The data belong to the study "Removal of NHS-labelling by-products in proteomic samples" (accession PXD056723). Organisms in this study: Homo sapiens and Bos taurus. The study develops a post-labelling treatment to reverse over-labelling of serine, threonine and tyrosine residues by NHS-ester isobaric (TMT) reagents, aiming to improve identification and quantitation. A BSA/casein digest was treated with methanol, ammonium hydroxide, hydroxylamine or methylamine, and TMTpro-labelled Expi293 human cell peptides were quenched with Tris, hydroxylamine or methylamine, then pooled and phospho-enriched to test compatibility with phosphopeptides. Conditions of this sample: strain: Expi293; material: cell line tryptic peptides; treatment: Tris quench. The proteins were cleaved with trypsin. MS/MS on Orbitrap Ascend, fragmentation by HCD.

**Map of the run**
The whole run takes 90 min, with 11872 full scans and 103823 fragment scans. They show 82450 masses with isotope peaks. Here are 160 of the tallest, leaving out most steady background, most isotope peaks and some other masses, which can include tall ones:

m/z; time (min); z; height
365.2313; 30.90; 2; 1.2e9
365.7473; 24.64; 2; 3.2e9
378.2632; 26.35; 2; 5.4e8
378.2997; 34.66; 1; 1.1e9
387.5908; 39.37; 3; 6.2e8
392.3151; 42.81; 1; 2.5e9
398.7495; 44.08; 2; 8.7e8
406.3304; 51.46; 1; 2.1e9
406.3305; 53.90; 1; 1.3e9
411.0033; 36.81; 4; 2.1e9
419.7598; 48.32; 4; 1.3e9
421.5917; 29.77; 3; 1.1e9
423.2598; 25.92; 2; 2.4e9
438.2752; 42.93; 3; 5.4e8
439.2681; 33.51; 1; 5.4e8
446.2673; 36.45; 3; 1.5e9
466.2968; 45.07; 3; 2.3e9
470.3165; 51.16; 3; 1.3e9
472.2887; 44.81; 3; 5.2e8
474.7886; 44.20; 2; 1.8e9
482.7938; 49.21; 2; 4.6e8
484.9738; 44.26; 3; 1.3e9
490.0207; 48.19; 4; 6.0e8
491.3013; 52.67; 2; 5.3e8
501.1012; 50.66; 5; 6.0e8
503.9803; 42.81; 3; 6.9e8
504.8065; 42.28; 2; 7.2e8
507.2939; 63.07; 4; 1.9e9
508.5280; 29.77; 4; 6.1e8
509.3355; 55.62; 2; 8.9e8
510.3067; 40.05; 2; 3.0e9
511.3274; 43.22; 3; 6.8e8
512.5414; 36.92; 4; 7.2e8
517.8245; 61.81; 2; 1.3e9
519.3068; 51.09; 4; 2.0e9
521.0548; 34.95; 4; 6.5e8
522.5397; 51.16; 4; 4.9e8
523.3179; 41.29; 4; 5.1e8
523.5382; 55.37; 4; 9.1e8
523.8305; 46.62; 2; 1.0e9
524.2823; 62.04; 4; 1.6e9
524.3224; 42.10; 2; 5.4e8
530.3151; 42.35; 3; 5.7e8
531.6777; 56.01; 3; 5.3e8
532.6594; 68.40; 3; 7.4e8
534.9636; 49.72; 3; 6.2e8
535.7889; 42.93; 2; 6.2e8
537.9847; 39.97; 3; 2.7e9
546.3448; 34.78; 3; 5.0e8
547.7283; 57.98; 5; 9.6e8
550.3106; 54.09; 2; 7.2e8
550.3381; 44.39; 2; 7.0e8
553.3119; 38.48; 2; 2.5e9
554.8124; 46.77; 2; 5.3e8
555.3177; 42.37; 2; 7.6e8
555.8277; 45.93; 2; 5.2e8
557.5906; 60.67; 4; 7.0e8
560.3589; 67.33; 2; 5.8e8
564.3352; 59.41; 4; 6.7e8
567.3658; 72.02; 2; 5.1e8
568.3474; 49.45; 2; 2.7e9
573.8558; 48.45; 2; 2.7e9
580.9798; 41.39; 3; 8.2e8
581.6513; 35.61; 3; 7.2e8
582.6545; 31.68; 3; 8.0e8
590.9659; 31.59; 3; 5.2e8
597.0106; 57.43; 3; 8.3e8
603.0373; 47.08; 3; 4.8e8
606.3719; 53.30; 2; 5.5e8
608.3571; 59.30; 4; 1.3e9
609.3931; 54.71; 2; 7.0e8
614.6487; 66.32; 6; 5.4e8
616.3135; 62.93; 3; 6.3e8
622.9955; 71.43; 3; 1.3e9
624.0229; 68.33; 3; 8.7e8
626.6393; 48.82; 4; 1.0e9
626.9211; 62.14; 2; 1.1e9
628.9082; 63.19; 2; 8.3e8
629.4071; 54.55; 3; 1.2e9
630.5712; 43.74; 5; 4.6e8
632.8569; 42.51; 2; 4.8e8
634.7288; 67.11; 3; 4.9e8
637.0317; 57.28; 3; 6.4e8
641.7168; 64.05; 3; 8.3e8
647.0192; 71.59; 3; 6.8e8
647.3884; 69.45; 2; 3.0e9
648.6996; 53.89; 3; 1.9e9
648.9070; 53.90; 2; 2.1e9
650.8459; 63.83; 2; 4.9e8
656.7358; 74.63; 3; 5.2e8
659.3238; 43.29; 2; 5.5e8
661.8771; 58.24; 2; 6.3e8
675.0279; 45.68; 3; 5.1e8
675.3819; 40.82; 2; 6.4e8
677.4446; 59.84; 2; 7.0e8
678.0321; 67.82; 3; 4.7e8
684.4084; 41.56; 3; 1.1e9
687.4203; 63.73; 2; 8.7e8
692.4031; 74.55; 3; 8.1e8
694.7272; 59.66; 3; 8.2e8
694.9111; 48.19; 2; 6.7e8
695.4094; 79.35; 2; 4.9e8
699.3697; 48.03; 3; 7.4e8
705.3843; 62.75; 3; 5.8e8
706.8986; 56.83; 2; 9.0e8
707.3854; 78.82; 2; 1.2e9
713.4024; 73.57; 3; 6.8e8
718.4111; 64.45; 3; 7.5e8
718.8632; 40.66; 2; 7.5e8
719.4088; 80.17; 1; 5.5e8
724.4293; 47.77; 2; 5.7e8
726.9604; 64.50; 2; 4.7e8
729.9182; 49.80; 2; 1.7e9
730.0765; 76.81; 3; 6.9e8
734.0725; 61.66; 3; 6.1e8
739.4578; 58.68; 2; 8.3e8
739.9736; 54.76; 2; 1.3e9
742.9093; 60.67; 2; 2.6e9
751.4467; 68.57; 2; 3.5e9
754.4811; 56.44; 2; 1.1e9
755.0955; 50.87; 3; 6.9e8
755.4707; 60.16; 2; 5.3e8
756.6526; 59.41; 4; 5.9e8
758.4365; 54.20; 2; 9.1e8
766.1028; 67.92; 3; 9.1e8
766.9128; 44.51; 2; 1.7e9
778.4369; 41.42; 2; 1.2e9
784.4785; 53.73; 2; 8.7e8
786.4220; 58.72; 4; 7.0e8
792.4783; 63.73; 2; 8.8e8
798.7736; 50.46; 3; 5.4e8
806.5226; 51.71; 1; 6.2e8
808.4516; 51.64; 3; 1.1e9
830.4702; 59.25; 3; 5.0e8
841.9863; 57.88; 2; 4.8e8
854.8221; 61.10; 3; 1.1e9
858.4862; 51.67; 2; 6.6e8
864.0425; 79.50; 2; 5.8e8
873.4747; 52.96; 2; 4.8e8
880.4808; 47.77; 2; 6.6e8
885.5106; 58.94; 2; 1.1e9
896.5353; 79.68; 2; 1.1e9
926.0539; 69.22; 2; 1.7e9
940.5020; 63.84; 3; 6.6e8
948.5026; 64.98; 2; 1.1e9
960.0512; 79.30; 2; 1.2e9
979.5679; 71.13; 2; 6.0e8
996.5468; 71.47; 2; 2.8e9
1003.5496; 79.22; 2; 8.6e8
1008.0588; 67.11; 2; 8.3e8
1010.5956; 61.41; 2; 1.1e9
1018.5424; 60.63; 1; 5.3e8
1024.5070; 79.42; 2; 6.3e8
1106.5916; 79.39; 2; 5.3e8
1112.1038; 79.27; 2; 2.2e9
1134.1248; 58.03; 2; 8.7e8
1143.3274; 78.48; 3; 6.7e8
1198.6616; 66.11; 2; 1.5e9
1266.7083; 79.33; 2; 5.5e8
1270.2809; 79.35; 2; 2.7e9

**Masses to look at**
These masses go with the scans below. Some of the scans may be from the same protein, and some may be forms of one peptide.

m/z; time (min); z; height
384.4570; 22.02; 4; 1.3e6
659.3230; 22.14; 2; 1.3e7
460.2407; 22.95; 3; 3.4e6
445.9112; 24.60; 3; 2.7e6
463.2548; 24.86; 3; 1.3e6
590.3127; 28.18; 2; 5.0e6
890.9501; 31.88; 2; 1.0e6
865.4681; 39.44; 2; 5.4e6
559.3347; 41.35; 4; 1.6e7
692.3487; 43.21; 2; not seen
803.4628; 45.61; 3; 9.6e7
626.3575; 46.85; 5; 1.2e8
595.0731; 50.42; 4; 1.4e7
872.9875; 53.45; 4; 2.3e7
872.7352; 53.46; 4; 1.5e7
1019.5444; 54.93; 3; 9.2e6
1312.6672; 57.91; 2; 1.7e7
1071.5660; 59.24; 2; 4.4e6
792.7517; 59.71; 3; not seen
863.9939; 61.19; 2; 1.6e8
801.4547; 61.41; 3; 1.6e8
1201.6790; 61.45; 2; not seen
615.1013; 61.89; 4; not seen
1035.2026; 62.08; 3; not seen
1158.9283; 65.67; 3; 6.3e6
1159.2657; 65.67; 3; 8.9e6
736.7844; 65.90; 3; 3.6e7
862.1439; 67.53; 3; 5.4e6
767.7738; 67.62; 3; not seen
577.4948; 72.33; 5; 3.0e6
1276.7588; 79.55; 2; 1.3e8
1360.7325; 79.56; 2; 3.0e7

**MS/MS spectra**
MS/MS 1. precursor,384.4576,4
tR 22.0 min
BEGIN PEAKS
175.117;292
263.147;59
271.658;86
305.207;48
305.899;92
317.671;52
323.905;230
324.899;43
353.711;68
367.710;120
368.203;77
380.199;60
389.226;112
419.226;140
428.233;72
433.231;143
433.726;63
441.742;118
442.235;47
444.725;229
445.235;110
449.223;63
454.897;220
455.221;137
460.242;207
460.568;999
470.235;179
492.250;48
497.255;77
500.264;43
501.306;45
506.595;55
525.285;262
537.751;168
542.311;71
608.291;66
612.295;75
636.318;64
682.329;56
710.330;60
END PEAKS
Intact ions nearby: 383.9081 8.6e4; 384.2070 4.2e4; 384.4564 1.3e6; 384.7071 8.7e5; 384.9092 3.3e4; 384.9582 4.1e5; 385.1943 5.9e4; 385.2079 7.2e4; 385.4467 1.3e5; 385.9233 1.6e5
ID: [TMTpro]-RGESMQPNRR
How sure: 0.99
Alternative assignments: -
Ion assignments: y1+ (175.117), y4+ (542.311), y4++ (271.658), y7++ (444.725), y9++ (537.751), b4++ (367.710), b5++ (433.231), b6++ (497.255), y3-NH3+ (428.233), y4-NH3+ (525.285), y4-NH3++ (263.147), b2-NH3+ (501.306), precursor-NH3++++ (380.199), internal PNR (368.203)

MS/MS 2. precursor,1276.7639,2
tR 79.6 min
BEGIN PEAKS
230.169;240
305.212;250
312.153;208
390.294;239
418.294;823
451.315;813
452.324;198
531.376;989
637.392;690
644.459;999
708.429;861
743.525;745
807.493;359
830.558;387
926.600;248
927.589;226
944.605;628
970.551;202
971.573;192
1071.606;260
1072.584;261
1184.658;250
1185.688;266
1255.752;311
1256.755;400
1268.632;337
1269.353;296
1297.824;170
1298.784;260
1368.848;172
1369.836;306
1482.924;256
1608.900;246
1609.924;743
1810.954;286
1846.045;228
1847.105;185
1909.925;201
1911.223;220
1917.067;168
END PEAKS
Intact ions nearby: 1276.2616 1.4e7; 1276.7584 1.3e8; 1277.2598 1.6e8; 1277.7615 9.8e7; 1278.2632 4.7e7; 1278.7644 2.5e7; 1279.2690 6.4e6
ID: [TMTpro]-LLIVSNPVDILTYVAWK[TMTpro]
How sure: 0.98
Alternative assignments: -
Ion assignments: y1+ (451.315), y2+ (637.392), y3+ (708.429), y4+ (807.493), y5+ (970.551), y6+ (1071.606), y11+ (1608.900), b1+ (418.294), b2+ (531.376), b3+ (644.459), b4+ (743.525), b5+ (830.558), b6+ (944.605), b9+ (1255.752), internal PVD (312.153), whole tag (305.212), b9+ 13C (1256.755)

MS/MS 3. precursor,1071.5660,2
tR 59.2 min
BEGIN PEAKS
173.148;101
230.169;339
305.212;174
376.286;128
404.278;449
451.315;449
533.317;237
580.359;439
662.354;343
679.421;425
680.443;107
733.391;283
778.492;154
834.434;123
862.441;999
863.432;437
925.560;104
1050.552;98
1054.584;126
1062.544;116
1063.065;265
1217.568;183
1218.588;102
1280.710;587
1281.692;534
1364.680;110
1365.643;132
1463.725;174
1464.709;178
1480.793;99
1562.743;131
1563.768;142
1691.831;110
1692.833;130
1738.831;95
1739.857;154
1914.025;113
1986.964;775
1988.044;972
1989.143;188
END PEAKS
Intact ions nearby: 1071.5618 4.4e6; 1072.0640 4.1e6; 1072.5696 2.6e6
ID: [TMTpro]-VEEAEPEEFVVEK[TMTpro]
How sure: 0.99
Alternative assignments: -
Ion assignments: y1+ (451.315), y2+ (580.359), y3+ (679.421), y4+ (778.492), y5+ (925.560), y6+ (1054.584), y8+ (1280.710), y10+ (1480.793), y12+ (1738.831), b1+ (404.278), b2+ (533.317), b3+ (662.354), b4+ (733.391), b5+ (862.441), b8+ (1217.568), b9+ (1364.680), b10+ (1463.725), b12+ (1691.831), a1+ (376.286), precursor-H2O++ (1062.544), precursor-NH3++ (1063.065), whole tag (305.212), b12+ 13C (1692.833)

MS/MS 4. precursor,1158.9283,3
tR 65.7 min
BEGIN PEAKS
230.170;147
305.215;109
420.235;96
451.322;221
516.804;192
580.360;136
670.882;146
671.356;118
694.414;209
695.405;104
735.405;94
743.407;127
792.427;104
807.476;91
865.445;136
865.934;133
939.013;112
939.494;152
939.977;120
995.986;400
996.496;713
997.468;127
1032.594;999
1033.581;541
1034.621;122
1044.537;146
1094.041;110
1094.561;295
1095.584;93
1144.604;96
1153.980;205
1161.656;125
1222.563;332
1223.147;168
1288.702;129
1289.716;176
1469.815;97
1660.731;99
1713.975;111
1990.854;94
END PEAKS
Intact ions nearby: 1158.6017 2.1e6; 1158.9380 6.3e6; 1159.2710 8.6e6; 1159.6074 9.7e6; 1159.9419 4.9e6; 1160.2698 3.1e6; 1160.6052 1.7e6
ID: [TMTpro]-DMEK[TMTpro]LDEMEFNPVQQPQLNEK[TMTpro]
How sure: 0.99
Alternative assignments: -
Ion assignments: y1+ (451.322), y2+ (580.360), y3+ (694.414), y4+ (807.476), y6+ (1032.594), y6++ (516.804), y8+ (1288.702), b1+ (420.235), b6++ (670.882), b7++ (735.405), b9++ (865.445), b11++ (995.986), b12++ (1044.537), b13++ (1094.041), b4-NH3+ (1095.584), whole tag (305.215), b11++ 13C (996.496), y8+ 13C (1289.716)

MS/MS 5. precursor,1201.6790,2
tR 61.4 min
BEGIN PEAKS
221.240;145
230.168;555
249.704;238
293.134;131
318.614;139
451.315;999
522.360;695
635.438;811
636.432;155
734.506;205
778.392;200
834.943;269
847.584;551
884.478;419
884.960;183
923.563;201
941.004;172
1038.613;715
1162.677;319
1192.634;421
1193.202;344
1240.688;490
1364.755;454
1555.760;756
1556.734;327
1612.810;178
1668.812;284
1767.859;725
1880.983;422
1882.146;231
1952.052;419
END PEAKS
ID: [TMTpro]-WK[TMTpro]DSDEADLVLAK[TMTpro]
How sure: 0.99
Alternative assignments: -
Ion assignments: y1+ (451.315), y2+ (522.360), y3+ (635.438), y4+ (734.506), y5+ (847.584), y8+ (1162.677), y10+ (1364.755), b3+ (1038.613), b5+ (1240.688), b8+ (1555.760), b8++ (778.392), b9++ (834.943), b10++ (884.478), b11+ (1880.983), b11++ (941.004), b12+ (1952.052)

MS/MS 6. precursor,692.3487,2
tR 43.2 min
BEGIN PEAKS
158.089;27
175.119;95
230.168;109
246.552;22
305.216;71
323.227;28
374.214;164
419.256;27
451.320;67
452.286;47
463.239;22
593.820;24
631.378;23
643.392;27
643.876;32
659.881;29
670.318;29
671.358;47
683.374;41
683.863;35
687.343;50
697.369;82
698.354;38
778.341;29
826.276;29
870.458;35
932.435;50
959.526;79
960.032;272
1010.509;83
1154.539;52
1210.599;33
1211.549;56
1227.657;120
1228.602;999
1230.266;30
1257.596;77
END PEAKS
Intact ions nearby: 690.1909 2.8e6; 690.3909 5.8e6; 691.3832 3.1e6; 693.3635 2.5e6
ID: [TMTpro]-FMNPTDQAR
How sure: 0.99
Alternative assignments: -
Ion assignments: y1+ (175.119), y3+ (374.214), y6+ (687.343), y8+ (932.435), b1+ (452.286), b3+ (697.369), b6+ (1010.509), y1-NH3+ (158.089), y6-NH3+ (670.318), whole tag (305.216)

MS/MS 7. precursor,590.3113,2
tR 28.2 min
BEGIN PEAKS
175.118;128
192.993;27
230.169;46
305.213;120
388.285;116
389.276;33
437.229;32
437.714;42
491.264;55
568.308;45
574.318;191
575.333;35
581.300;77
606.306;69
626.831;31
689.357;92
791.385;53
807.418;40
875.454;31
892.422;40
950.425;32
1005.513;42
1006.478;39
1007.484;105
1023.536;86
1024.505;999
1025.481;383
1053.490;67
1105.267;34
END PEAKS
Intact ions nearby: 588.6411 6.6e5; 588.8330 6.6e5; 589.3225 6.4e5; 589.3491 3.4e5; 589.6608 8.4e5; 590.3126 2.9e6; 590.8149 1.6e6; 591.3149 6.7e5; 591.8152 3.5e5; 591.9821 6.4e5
ID: [TMTpro]-ADDNATIR
How sure: 0.90
Alternative assignments: -
Ion assignments: y1+ (175.118), y6+ (689.357), b3+ (606.306), b5+ (791.385), b6+ (892.422), b7+ (1005.513), whole tag (305.213)

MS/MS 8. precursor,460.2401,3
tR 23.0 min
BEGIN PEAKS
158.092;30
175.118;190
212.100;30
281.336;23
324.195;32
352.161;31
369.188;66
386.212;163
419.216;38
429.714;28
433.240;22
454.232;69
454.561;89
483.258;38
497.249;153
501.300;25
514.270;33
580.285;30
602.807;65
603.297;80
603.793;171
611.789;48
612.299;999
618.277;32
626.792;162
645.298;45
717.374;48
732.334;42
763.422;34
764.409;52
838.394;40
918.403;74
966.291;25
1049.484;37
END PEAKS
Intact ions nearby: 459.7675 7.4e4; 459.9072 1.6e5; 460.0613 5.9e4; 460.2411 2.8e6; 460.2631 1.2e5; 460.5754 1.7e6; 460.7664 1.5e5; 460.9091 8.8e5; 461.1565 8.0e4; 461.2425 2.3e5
ID: [TMTpro]-RGESMQPNR
How sure: 0.99
Alternative assignments: -
Ion assignments: y1+ (175.118), y3+ (386.212), y4+ (514.270), y6+ (732.334), y8+ (918.403), b3++ (324.195), b8++ (602.807), y1-NH3+ (158.092), y3-NH3+ (369.188), y4-NH3+ (497.249), b2-NH3+ (501.300), b4-NH3+ (717.374), precursor-H2O+++ (454.232), precursor-NH3+++ (454.561)

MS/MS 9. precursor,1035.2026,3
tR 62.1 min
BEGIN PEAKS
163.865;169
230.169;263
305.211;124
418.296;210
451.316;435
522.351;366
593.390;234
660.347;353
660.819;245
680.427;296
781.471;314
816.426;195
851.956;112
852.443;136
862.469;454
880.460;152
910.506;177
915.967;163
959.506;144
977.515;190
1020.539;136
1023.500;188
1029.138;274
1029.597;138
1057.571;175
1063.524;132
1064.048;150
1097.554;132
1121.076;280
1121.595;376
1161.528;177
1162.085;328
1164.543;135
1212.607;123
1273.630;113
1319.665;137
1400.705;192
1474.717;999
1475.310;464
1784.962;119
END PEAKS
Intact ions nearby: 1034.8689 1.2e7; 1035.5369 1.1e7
ID: [TMTpro]-LSELDDRADALQAGASQFETSAAK[TMTpro] selected as M+1
How sure: 0.90
Alternative assignments: -
Ion assignments: y1+ (451.316), y2+ (522.351), y3+ (593.390), y4+ (680.427), y5+ (781.471), y6+ (910.506), y7+ (1057.571), y11+ (1400.705), y19++ (1121.076), b1+ (418.296), b5+ (862.469), b6+ (977.515), b9+ (1319.665), b9++ (660.347), b12++ (816.426), b13++ (851.956), b14++ (880.460), b15++ (915.967), b16++ (959.506), b17++ (1023.500), whole tag (305.211)

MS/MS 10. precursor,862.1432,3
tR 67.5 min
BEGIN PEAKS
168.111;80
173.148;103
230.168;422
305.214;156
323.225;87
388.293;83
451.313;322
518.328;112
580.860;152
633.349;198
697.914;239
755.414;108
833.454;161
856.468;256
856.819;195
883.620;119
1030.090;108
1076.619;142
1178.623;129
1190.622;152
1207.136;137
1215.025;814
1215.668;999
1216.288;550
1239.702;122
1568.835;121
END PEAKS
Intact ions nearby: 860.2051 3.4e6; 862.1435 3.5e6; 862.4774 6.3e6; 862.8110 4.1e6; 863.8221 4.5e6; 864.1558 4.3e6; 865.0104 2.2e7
ID: [TMTpro]-NVDSILEDYANYK[TMTpro]K[TMTpro]
How sure: 0.99
Alternative assignments: -
Ion assignments: y1+ (451.313), y2+ (883.620), y4++ (580.860), y6++ (697.914), y7++ (755.414), b2+ (518.328), b3+ (633.349), b5+ (833.454), b8+ (1190.622), precursor-NH3+++ (856.468), whole tag (305.214)

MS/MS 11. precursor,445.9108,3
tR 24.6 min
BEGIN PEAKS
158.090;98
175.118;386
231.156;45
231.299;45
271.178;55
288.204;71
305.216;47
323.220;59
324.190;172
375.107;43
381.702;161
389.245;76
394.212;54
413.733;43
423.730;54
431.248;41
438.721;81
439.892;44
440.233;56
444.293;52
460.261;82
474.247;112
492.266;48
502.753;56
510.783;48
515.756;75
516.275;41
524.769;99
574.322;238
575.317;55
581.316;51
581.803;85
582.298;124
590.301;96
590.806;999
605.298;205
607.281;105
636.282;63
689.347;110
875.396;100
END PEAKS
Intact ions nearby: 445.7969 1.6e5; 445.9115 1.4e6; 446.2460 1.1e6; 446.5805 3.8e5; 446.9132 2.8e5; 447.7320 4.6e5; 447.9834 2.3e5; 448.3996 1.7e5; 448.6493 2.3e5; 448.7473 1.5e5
ID: [TMTpro]-RADDNATIR
How sure: 0.99
Alternative assignments: -
Ion assignments: y1+ (175.118), y2+ (288.204), y3+ (389.245), y5+ (574.322), y6+ (689.347), y8+ (875.396), b1++ (231.156), b3++ (324.190), b4++ (381.702), b5++ (438.721), b6++ (474.247), b7++ (524.769), b8++ (581.316), y1-NH3+ (158.090), y2-NH3+ (271.178), b7-H2O++ (515.756), precursor-NH3+++ (440.233)

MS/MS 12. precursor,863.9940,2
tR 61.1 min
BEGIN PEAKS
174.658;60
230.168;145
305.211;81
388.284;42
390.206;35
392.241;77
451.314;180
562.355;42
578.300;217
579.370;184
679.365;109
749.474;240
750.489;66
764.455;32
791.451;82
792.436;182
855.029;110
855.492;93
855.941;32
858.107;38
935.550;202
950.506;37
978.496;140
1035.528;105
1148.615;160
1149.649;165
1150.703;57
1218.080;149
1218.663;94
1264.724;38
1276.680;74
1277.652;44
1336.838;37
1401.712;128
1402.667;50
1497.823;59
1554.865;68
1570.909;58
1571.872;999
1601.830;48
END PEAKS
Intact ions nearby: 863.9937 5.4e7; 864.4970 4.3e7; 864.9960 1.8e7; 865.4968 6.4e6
ID: [TMTpro]-SADTLWGIQK[TMTpro]
How sure: 0.99
Alternative assignments: -
Ion assignments: y1+ (451.314), y2+ (579.370), y4+ (749.474), y5+ (935.550), b1+ (392.241), b3+ (578.300), b5+ (792.436), b6+ (978.496), b7+ (1035.528), b8+ (1148.615), b9+ (1276.680), whole tag (305.211)

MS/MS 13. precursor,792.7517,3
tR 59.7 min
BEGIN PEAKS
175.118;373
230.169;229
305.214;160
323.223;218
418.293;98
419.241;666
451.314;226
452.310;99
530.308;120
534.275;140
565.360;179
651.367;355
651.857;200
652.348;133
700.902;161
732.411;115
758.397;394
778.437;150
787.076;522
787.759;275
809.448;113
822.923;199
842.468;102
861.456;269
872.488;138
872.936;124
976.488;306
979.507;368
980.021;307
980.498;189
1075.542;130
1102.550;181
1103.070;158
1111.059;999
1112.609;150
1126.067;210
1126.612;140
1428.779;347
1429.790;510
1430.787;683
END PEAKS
ID: [TMTpro]-RLQQTQNQVDEVVDIMR
How sure: 0.99
Alternative assignments: -
Ion assignments: y1+ (175.118), y3+ (419.241), y4+ (534.275), y6+ (732.411), y7+ (861.456), y8+ (976.488), y9+ (1075.542), b6++ (530.308), b8++ (651.367), b9++ (700.902), b11++ (822.923), b14++ (979.507), precursor-NH3+++ (787.076), whole tag (305.214)

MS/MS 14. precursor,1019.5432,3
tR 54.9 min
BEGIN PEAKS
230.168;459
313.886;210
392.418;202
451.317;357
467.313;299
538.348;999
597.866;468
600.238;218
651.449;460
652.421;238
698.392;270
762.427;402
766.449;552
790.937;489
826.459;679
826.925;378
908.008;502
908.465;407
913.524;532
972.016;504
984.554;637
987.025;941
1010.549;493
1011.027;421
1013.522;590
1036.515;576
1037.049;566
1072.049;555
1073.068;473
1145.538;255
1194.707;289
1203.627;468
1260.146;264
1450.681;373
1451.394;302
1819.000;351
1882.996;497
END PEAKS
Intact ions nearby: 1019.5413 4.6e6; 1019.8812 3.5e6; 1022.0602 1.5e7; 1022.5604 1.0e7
ID: [TMTpro]-K[TMTpro]QTIDNSQGAYQEAFDISK[TMTpro] selected as M+1
How sure: 0.85
Alternative assignments: -
Ion assignments: y1+ (451.317), y2+ (538.348), y4+ (766.449), y5+ (913.524), y6+ (984.554), b5+ (1194.707), b5++ (597.866), b7++ (698.392), b8++ (762.427), b9++ (790.937), b10++ (826.459), b11++ (908.008), b12++ (972.016), b14++ (1072.049), y16-H2O++ (1036.515), precursor-NH3+++ (1013.522)

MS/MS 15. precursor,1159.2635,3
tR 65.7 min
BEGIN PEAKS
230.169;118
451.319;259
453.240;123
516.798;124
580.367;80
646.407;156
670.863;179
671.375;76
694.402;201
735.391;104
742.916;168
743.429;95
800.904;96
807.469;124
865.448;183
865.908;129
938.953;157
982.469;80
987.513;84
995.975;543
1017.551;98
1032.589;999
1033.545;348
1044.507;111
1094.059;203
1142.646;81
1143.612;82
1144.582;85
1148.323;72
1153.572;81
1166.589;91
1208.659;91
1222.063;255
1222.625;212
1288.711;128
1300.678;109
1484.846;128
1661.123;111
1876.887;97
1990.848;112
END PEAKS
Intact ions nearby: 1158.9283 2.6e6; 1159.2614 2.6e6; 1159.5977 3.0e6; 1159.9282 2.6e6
ID: [TMTpro]-DMEK[TMTpro]LDEMEFNPVQQPQLNEK[TMTpro] selected as M+1
How sure: 0.99
Alternative assignments: -
Ion assignments: y1+ (451.319), y2+ (580.367), y3+ (694.402), y4+ (807.469), y6+ (1032.589), y6++ (516.798), y8+ (1288.711), y10+ (1484.846), y10++ (742.916), b6++ (670.863), b7++ (735.391), b8++ (800.904), b9++ (865.448), b10+ (1876.887), b10++ (938.953), b11++ (995.975), b12++ (1044.507), b13++ (1094.059), y7-H2O+ (1142.646), y7-NH3+ (1143.612), b5-NH3+ (1208.659), internal PVQQ (453.240)

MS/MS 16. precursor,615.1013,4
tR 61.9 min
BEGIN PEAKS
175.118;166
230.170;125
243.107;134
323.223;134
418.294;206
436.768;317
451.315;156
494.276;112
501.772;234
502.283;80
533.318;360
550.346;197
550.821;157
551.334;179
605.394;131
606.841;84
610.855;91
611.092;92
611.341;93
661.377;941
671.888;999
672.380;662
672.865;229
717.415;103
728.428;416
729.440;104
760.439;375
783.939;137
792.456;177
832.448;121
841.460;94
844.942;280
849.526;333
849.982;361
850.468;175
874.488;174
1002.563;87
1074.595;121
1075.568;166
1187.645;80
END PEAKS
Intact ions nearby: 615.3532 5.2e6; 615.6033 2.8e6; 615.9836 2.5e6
ID: [TMTpro]-IDQVNQLLELDHQK[TMTpro]R
How sure: 0.99
Alternative assignments: -
Ion assignments: y1+ (175.118), y4++ (436.768), y5++ (494.276), y6++ (550.821), y8++ (671.888), y9++ (728.428), y10++ (792.456), b1+ (418.294), b2+ (533.318), b3+ (661.377), b4+ (760.439), b5+ (874.488), b6+ (1002.563), y7-NH3++ (606.841), y10-NH3++ (783.939), precursor-NH3++++ (610.855), internal NQ (243.107)

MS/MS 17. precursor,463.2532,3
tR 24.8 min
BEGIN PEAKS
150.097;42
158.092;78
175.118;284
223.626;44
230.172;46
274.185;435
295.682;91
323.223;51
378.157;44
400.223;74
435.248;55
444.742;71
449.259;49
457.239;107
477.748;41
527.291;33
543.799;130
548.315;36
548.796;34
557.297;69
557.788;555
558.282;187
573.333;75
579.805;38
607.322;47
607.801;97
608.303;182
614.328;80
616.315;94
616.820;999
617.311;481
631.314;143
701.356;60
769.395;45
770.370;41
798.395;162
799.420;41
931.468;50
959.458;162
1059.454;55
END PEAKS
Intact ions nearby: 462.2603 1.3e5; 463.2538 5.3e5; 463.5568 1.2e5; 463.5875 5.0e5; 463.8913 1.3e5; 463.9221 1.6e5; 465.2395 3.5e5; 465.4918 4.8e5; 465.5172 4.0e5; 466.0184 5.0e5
ID: [TMTpro]-ERPSGGPEVR
How sure: 0.99
Alternative assignments: -
Ion assignments: y1+ (175.118), y2+ (274.185), y5+ (557.297), y6+ (614.328), y7+ (701.356), y8+ (798.395), y9++ (477.748), b2++ (295.682), b6++ (444.742), b8++ (557.788), b9++ (607.322), y1-NH3+ (158.092), b2-NH3+ (573.333), b8-H2O++ (548.796)

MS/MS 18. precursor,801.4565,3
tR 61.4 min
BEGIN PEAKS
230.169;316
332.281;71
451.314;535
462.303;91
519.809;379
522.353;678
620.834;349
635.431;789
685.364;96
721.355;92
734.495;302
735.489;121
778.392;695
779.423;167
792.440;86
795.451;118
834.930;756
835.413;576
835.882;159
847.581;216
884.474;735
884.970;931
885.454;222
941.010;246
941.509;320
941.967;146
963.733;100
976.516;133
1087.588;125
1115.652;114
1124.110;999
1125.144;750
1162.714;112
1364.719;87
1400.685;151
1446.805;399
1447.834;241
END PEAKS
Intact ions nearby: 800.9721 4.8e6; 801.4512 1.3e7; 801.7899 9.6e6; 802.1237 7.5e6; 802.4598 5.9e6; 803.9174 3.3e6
Same neutral mass as scan 5, at another charge and at about the same time. Recurring here: scan 5's b9++, b10++, b11++, y1+, y2+, y3+, y4+ and y5+.
ID: [TMTpro]-WK[TMTpro]DSDEADLVLAK[TMTpro]
How sure: 0.99
Alternative assignments: -
Ion assignments: y1+ (451.314), y2+ (522.353), y3+ (635.431), y4+ (734.495), y5+ (847.581), y8+ (1162.714), y10+ (1364.719), b2++ (462.303), b3++ (519.809), b5++ (620.834), b6++ (685.364), b8++ (778.392), b9++ (834.930), b10++ (884.474), b11++ (941.010), b12++ (976.516), precursor-H2O+++ (795.451), b10++ 13C (884.970), b11++ 13C (941.509)

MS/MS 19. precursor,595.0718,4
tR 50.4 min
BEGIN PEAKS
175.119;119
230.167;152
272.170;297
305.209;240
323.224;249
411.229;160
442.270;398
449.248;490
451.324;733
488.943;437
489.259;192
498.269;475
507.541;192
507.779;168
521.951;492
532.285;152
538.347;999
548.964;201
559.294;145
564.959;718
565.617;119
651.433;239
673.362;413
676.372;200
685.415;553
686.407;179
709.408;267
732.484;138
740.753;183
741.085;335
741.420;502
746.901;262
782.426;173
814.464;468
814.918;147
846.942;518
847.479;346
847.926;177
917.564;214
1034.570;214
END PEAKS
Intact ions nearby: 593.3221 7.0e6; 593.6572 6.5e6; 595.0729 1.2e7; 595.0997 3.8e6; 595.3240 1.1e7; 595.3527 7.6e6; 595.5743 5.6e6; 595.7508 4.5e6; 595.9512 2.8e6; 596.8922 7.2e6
ID: none found

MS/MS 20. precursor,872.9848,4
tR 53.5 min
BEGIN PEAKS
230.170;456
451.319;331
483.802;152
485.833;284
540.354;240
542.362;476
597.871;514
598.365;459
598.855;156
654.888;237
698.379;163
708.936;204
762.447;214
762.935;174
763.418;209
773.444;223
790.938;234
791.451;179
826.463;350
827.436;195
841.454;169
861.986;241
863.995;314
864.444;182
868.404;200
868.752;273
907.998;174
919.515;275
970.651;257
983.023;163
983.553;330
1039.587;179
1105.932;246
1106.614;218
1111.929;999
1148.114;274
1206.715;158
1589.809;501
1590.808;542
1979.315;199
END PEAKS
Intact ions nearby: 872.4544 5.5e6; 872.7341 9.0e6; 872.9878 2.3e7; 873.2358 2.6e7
ID: [TMTpro]-K[TMTpro]QTIDNSQGAYQEAFDISK[TMTpro]K[TMTpro] selected as M+1
How sure: 0.65
Alternative assignments: [TMTpro]-K[TMTpro]QTIDNSQGAYQ[Deamidated]EAFDISK[TMTpro]K[TMTpro] - 0.25
Either deamidation, or the instrument picked a heavier isotope.
Ion assignments under the best match: y1+ (451.319), y3+ (970.651), y3++ (485.833), y4++ (542.362), y7++ (708.936), y13+++ (698.379), y17+++ (841.454), b4++ (540.354), b5++ (597.871), b6++ (654.888), b8++ (762.447), b9++ (790.938), b10++ (826.463), b11++ (907.998)

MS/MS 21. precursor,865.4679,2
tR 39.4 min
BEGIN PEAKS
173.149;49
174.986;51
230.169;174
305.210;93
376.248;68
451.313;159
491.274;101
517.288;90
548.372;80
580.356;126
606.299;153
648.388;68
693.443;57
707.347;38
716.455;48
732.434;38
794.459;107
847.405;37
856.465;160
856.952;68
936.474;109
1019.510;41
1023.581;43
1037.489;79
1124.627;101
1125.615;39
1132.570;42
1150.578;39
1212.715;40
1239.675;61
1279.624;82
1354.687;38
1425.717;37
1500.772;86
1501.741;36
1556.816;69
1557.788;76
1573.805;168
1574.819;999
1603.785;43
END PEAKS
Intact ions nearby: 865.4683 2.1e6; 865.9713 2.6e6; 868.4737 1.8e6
ID: [TMTpro]-ADDTSAATIEK[TMTpro]
How sure: 0.99
Alternative assignments: -
Ion assignments: y1+ (451.313), y2+ (580.356), y3+ (693.443), y7+ (1023.581), y8+ (1124.627), y9+ (1239.675), y10+ (1354.687), b1+ (376.248), b2+ (491.274), b3+ (606.299), b4+ (707.347), b8+ (1037.489), b9+ (1150.578), b10+ (1279.624), b6-H2O+ (847.405), b9-H2O+ (1132.570), precursor-H2O++ (856.465), precursor-NH3++ (856.952), whole tag (305.210)

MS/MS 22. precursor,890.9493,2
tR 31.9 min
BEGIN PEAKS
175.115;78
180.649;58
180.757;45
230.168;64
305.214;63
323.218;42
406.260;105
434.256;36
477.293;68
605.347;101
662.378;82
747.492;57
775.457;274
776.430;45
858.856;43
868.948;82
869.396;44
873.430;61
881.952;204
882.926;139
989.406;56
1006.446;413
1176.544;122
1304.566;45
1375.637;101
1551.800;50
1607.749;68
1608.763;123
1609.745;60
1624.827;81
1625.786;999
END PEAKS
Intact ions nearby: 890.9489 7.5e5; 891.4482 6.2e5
ID: [TMTpro]-TAQGLPGTSNSNSSR
How sure: 0.90
Alternative assignments: -
Ion assignments: y1+ (175.115), y10+ (1006.446), y12+ (1176.544), y14+ (1375.637), b1+ (406.260), b2+ (477.293), b3+ (605.347), b4+ (662.378), b5+ (775.457), y10-NH3+ (989.406), precursor-H2O++ (881.952), whole tag (305.214)

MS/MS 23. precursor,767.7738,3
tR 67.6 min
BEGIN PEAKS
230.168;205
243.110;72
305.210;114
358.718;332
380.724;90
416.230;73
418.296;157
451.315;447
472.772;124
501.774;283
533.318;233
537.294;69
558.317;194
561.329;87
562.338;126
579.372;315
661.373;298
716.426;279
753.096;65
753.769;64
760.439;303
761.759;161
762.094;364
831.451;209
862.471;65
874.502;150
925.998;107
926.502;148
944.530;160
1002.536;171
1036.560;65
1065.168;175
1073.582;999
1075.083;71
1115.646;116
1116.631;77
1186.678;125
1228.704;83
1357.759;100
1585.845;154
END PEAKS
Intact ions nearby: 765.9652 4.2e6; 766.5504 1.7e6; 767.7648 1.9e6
Compared with scan 16, the neutral mass is about 156.08 Da lighter. The peaks in common include scan 16's b1+, b2+, b3+, b4+ and b5+. Shifted by that mass, divided by the ion's charge: that scan's y5++ to 416.230 (y4++ here), y6++ to 472.772 (y5++ here).
ID: [TMTpro]-IDQVNQLLELDHQK[TMTpro]
How sure: 0.90
Alternative assignments: -
Ion assignments: y1+ (451.315), y2+ (579.372), y3+ (716.426), y3++ (358.718), y4+ (831.451), y4++ (416.230), y5+ (944.530), y5++ (472.772), y6+ (1073.582), y6++ (537.294), y7+ (1186.678), b1+ (418.296), b2+ (533.318), b3+ (661.373), b4+ (760.439), b5+ (874.502), b6+ (1002.536), b7+ (1115.646), b8+ (1228.704), b9+ (1357.759), b11+ (1585.845), b13++ (925.998), y2-NH3+ (562.338), precursor-H2O+++ (761.759), precursor-NH3+++ (762.094), whole tag (305.210), b13++ 13C (926.502)

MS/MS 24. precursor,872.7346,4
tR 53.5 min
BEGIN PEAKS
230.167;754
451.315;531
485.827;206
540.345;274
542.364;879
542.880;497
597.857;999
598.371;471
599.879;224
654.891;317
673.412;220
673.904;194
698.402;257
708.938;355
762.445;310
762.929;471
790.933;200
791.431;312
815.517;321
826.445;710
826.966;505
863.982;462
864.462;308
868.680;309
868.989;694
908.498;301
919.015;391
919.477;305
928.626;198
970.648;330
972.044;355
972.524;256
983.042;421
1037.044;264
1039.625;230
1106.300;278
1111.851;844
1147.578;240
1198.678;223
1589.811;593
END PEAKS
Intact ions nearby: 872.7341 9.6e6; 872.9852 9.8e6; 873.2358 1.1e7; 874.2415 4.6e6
ID: [TMTpro]-K[TMTpro]QTIDNSQGAYQEAFDISK[TMTpro]K[TMTpro]
How sure: 0.99
Alternative assignments: -
Ion assignments: y1+ (451.315), y3+ (970.648), y3++ (485.827), y4++ (542.364), y5++ (599.879), y6++ (673.412), y7++ (708.938), y10++ (919.015), y12++ (983.042), b4++ (540.345), b5++ (597.857), b6++ (654.891), b7++ (698.402), b8++ (762.445), b9++ (790.933), b10++ (826.445), b12++ (972.044), b9++ 13C (791.431)

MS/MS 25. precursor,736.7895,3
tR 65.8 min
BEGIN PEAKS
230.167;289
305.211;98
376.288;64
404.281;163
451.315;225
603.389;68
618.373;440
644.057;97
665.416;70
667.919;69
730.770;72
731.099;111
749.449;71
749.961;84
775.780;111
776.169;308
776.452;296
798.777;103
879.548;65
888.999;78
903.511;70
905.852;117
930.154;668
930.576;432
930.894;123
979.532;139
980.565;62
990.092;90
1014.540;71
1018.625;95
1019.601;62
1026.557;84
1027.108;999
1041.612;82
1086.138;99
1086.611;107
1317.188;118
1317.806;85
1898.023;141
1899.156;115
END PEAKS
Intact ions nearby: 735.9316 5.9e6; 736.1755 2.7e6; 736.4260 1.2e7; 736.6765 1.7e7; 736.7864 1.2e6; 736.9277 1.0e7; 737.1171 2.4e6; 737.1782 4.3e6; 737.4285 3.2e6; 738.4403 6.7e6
ID: [TMTpro]-VVNGK[TMTpro]VEYFLK[TMTpro]
How sure: 0.90
Alternative assignments: -
Ion assignments: y1+ (451.315), b1+ (404.281), b6++ (603.389), b7++ (667.919), b8++ (749.449), b7-NH3+ (1317.806), a1+ (376.288), precursor-H2O+++ (730.770), precursor-NH3+++ (731.099), whole tag (305.211)

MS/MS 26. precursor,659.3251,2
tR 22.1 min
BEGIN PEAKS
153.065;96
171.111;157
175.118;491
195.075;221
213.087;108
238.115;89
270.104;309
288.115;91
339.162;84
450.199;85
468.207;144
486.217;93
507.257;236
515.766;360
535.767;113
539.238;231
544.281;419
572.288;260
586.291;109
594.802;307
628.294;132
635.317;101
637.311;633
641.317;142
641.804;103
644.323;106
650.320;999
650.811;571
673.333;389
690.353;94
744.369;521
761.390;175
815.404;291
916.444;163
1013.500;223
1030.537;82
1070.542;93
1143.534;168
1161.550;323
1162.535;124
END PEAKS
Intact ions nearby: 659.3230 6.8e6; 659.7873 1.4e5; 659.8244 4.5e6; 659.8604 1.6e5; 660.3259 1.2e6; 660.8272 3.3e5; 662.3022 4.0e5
ID: [Acetyl]-STGPTAATGSNRR
How sure: 0.99
Alternative assignments: -
Ion assignments: y1+ (175.118), y6+ (690.353), y7+ (761.390), y10+ (1030.537), y10++ (515.766), y11++ (544.281), y12++ (594.802), b3+ (288.115), b5+ (486.217), b7+ (628.294), b12+ (1143.534), y5-NH3+ (572.288), y6-NH3+ (673.333), y7-NH3+ (744.369), y8-NH3+ (815.404), y9-NH3+ (916.444), y10-NH3+ (1013.500), y10-NH3++ (507.257), y11-NH3+ (1070.542), y11-NH3++ (535.767), y12-NH3++ (586.291), b2-H2O+ (213.087), b3-H2O+ (270.104), b5-H2O+ (468.207), b6-H2O+ (539.238), precursor-H2O++ (650.320), precursor-NH3++ (650.811)

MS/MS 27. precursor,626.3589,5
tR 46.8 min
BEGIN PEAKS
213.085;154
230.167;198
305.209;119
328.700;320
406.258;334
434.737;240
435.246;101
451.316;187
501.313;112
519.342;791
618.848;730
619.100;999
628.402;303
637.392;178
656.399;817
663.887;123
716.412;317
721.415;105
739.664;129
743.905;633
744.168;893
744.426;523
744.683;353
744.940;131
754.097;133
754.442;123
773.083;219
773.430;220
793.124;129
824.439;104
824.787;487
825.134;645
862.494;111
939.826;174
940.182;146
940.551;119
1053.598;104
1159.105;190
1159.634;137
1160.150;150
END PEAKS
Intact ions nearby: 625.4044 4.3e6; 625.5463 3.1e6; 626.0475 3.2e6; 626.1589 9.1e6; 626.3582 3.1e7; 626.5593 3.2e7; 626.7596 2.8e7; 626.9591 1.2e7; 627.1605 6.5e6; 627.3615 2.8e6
ID: [TMTpro]-TLHPDLGTDK[TMTpro]DK[TMTpro]EQWK[TMTpro]
How sure: 0.99
Alternative assignments: -
Ion assignments: y1+ (451.316), y2+ (637.392), y5++ (663.887), y6++ (721.415), y10+++ (716.412), y11+++ (754.097), y13+++ (824.787), b1+ (406.258), b2+ (519.342), b3+ (656.399), b3++ (328.700), b5++ (434.737), a3+ (628.402), whole tag (305.209)

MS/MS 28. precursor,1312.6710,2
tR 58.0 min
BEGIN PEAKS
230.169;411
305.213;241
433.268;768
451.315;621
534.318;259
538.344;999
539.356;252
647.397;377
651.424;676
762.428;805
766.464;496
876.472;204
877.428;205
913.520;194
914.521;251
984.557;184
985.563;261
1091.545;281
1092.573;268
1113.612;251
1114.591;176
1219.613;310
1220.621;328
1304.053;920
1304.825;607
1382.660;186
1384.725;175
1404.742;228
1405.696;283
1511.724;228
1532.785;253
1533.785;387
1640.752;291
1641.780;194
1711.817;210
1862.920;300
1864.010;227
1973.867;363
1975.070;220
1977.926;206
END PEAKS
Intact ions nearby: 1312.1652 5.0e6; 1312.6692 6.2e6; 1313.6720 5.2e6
ID: [TMTpro]-QTIDNSQGAYQ[Deamidated]EAFDISK[TMTpro]
How sure: 0.60
Alternative assignments: [TMTpro]-QTIDNSQGAYQEAFDISK[TMTpro] selected as M+1 - 0.30
Either deamidation, or the instrument picked a heavier isotope.
Ion assignments under the best match: y1+ (451.315), y2+ (538.344), y3+ (651.424), y4+ (766.464), y5+ (913.520), y6+ (984.557), y7+ (1113.612), y9+ (1405.696), y11+ (1533.785), y14+ (1862.920), y15+ (1977.926), b1+ (433.268), b2+ (534.318), b3+ (647.397), b4+ (762.428), b5+ (876.472), b7+ (1091.545), b9+ (1219.613), b10+ (1382.660), b11+ (1511.724), b12+ (1640.752), b13+ (1711.817), b15+ (1973.867), whole tag (305.213), b9+ 13C (1220.621)

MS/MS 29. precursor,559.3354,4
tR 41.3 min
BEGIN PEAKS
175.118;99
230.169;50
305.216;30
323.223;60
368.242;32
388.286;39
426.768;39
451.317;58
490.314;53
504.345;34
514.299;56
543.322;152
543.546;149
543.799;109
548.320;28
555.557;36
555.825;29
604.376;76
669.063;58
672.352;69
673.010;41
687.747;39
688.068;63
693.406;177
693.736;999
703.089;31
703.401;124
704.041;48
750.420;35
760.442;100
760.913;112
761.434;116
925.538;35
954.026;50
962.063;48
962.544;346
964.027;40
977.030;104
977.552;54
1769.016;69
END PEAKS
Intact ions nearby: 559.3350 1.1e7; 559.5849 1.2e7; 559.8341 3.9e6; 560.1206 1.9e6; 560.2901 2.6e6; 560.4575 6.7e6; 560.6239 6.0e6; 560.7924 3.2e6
ID: [TMTpro]-K[TMTpro]LEVEYEQK[TMTpro]R
How sure: 0.90
Alternative assignments: -
Ion assignments: y1+ (175.118), y3++ (368.242), y5++ (514.299), b5++ (604.376), b7++ (750.420)

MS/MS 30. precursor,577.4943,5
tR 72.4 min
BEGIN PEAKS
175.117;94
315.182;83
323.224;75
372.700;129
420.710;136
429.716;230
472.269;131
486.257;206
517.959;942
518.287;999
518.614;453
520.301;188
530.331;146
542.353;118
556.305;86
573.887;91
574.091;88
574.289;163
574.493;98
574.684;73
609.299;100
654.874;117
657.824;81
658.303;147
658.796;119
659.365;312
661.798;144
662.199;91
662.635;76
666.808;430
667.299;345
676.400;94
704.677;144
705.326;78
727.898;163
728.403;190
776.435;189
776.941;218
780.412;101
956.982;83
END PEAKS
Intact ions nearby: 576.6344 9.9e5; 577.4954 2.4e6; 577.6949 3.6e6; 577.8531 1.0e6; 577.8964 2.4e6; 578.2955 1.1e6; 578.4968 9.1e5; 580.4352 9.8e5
ID: [TMTpro]-TNHSNIMDDPFIREHIEELLR
How sure: 0.99
Alternative assignments: -
Ion assignments: y1+ (175.117), y4+ (530.331), y5+ (659.365), y11++ (727.898), y12++ (776.435), y12+++ (517.959), y13+++ (556.305), y15++ (956.982), b2+ (520.301), b4++ (372.700), b5++ (429.716), b6++ (486.257), b8++ (609.299), b9++ (666.808), b15+++ (704.677), b5-H2O++ (420.710), b9-NH3++ (658.303), precursor-H2O^5 (573.887), precursor-NH3^5 (574.091), internal PFIREH (780.412), precursor-NH3^5 13C (574.289), precursor-NH3^5 13C2 (574.493), y11++ 13C (728.403), y12++ 13C (776.941)

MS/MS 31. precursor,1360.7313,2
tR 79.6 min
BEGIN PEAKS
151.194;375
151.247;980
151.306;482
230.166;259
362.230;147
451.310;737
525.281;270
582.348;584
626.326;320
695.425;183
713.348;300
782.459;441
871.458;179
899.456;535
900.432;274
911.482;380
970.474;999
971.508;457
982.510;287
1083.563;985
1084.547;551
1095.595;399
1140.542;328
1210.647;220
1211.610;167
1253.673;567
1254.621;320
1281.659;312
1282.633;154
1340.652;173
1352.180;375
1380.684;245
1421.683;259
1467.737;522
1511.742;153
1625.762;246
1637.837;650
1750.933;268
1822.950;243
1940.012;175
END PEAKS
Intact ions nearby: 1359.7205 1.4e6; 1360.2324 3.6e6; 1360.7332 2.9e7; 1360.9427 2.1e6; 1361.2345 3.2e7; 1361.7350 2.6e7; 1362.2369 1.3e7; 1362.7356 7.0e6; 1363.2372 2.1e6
ID: [TMTpro]-GYTSWAIGLSVADLAESIMK[TMTpro]
How sure: 0.90
Alternative assignments: -
Ion assignments: y1+ (451.310), y2+ (582.348), y3+ (695.425), y4+ (782.459), y8+ (1210.647), b1+ (362.230), b5+ (899.456), b6+ (970.474), b7+ (1083.563), b9+ (1253.673)

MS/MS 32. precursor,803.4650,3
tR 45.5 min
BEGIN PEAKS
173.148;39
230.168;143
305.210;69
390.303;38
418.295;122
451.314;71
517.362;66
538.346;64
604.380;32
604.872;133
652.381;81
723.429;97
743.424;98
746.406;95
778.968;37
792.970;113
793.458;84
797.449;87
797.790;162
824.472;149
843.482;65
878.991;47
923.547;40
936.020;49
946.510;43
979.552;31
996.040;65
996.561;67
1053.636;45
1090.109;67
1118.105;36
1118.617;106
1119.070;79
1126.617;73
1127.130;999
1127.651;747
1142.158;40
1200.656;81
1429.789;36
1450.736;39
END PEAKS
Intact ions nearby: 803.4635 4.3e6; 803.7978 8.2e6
ID: [TMTpro]-IVSGK[TMTpro]DYNVTANSK[TMTpro]
How sure: 0.99
Alternative assignments: -
Ion assignments: y1+ (451.314), y2+ (538.346), y3+ (652.381), y4+ (723.429), y5+ (824.472), y6+ (923.547), y8+ (1200.656), y12++ (946.510), y13++ (996.040), b1+ (418.295), b2+ (517.362), b6++ (604.872), b8++ (743.424), b9++ (792.970), b10++ (843.482), b11++ (878.991), b12++ (936.020), b13++ (979.552), a1+ (390.303), precursor-H2O+++ (797.449), precursor-NH3+++ (797.790), whole tag (305.210)

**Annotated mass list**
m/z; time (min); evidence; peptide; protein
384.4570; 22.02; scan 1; [TMTpro]-RGESMQPNRR; EIF3G
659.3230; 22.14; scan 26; [Acetyl]-STGPTAATGSNRR; VAMP3
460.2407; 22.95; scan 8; [TMTpro]-RGESMQPNR; EIF3G
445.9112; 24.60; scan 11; [TMTpro]-RADDNATIR; EIF3G
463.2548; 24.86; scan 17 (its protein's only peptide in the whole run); [TMTpro]-ERPSGGPEVR; FPGS (rests on one peptide)
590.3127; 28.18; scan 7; [TMTpro]-ADDNATIR; EIF3G
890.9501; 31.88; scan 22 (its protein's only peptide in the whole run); [TMTpro]-TAQGLPGTSNSNSSR; USP36 (rests on one peptide)
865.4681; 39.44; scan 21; [TMTpro]-ADDTSAATIEK[TMTpro]; WBP11
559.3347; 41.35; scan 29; [TMTpro]-K[TMTpro]LEVEYEQK[TMTpro]R; WBP11
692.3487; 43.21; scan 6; [TMTpro]-FMNPTDQAR; WBP11
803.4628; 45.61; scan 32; [TMTpro]-IVSGK[TMTpro]DYNVTANSK[TMTpro]; LDHA
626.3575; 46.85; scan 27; [TMTpro]-TLHPDLGTDK[TMTpro]DK[TMTpro]EQWK[TMTpro]; LDHA
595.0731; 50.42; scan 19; unknown; -
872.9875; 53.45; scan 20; [TMTpro]-K[TMTpro]QTIDNSQGAYQEAFDISK[TMTpro]K[TMTpro] selected as M+1 (uncertain); YWHAQ
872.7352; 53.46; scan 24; [TMTpro]-K[TMTpro]QTIDNSQGAYQEAFDISK[TMTpro]K[TMTpro]; YWHAQ
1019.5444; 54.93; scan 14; [TMTpro]-K[TMTpro]QTIDNSQGAYQEAFDISK[TMTpro] selected as M+1; YWHAQ
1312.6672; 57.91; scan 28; [TMTpro]-QTIDNSQGAYQ[Deamidated]EAFDISK[TMTpro] (uncertain); YWHAQ
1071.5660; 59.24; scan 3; [TMTpro]-VEEAEPEEFVVEK[TMTpro]; CBX3
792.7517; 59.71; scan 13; [TMTpro]-RLQQTQNQVDEVVDIMR; VAMP3
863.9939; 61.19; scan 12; [TMTpro]-SADTLWGIQK[TMTpro]; LDHA (or a close relative)
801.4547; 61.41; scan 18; [TMTpro]-WK[TMTpro]DSDEADLVLAK[TMTpro]; CBX3
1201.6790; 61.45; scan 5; [TMTpro]-WK[TMTpro]DSDEADLVLAK[TMTpro]; CBX3
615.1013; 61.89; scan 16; [TMTpro]-IDQVNQLLELDHQK[TMTpro]R; COPS2
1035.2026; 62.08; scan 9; [TMTpro]-LSELDDRADALQAGASQFETSAAK[TMTpro] selected as M+1; VAMP3 (or a close relative)
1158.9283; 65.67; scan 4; [TMTpro]-DMEK[TMTpro]LDEMEFNPVQQPQLNEK[TMTpro]; WBP11
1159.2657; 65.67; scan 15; [TMTpro]-DMEK[TMTpro]LDEMEFNPVQQPQLNEK[TMTpro] selected as M+1; WBP11
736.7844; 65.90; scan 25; [TMTpro]-VVNGK[TMTpro]VEYFLK[TMTpro]; CBX3
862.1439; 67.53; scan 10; [TMTpro]-NVDSILEDYANYK[TMTpro]K[TMTpro]; MORF4L1
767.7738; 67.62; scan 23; [TMTpro]-IDQVNQLLELDHQK[TMTpro]; COPS2
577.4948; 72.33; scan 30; [TMTpro]-TNHSNIMDDPFIREHIEELLR; COPS2
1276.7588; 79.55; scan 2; [TMTpro]-LLIVSNPVDILTYVAWK[TMTpro]; LDHA (or a close relative)
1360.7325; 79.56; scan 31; [TMTpro]-GYTSWAIGLSVADLAESIMK[TMTpro]; LDHA

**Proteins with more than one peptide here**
- Scans 1, 7, 8 and 11: 4 peptides of Eukaryotic translation initiation factor 3 subunit G (EIF3G, O75821). These scans cover residues 225-242 of its 320 residues.
- Scans 2, 12, 27, 31 and 32: 5 peptides of L-lactate dehydrogenase A chain (LDHA, P00338). These scans cover residues 77-90, 133-149, 213-228, 246-265 and 319-328 of its 332 residues. 2 of the peptides could also come from a close relative.
- Scans 3, 5, 18 and 25: 3 peptides of Chromobox protein homolog 3 (CBX3, Q13185). These scans cover residues 22-34, 40-50 and 142-154 of its 183 residues.
- Scans 4, 6, 15, 21 and 29: 4 peptides of WW domain-binding protein 11 (WBP11, Q9Y2W2). These scans cover residues 14-22, 56-76, 109-118 and 546-556 of its 641 residues.
- Scans 9, 13 and 26: 3 peptides of Vesicle-associated membrane protein 3 (VAMP3, Q15836). These scans cover residues 2-30 and 43-66 of its 100 residues. 1 of the peptides could also come from a close relative.
- Scans 14, 20, 24 and 28: 3 peptides of 14-3-3 protein theta (YWHAQ, P27348). These scans cover residues 139-158 of its 245 residues.
- Scans 16, 23 and 30: 3 peptides of COP9 signalosome complex subunit 2 (COPS2, P61201). These scans cover residues 332-352 and 402-416 of its 443 residues.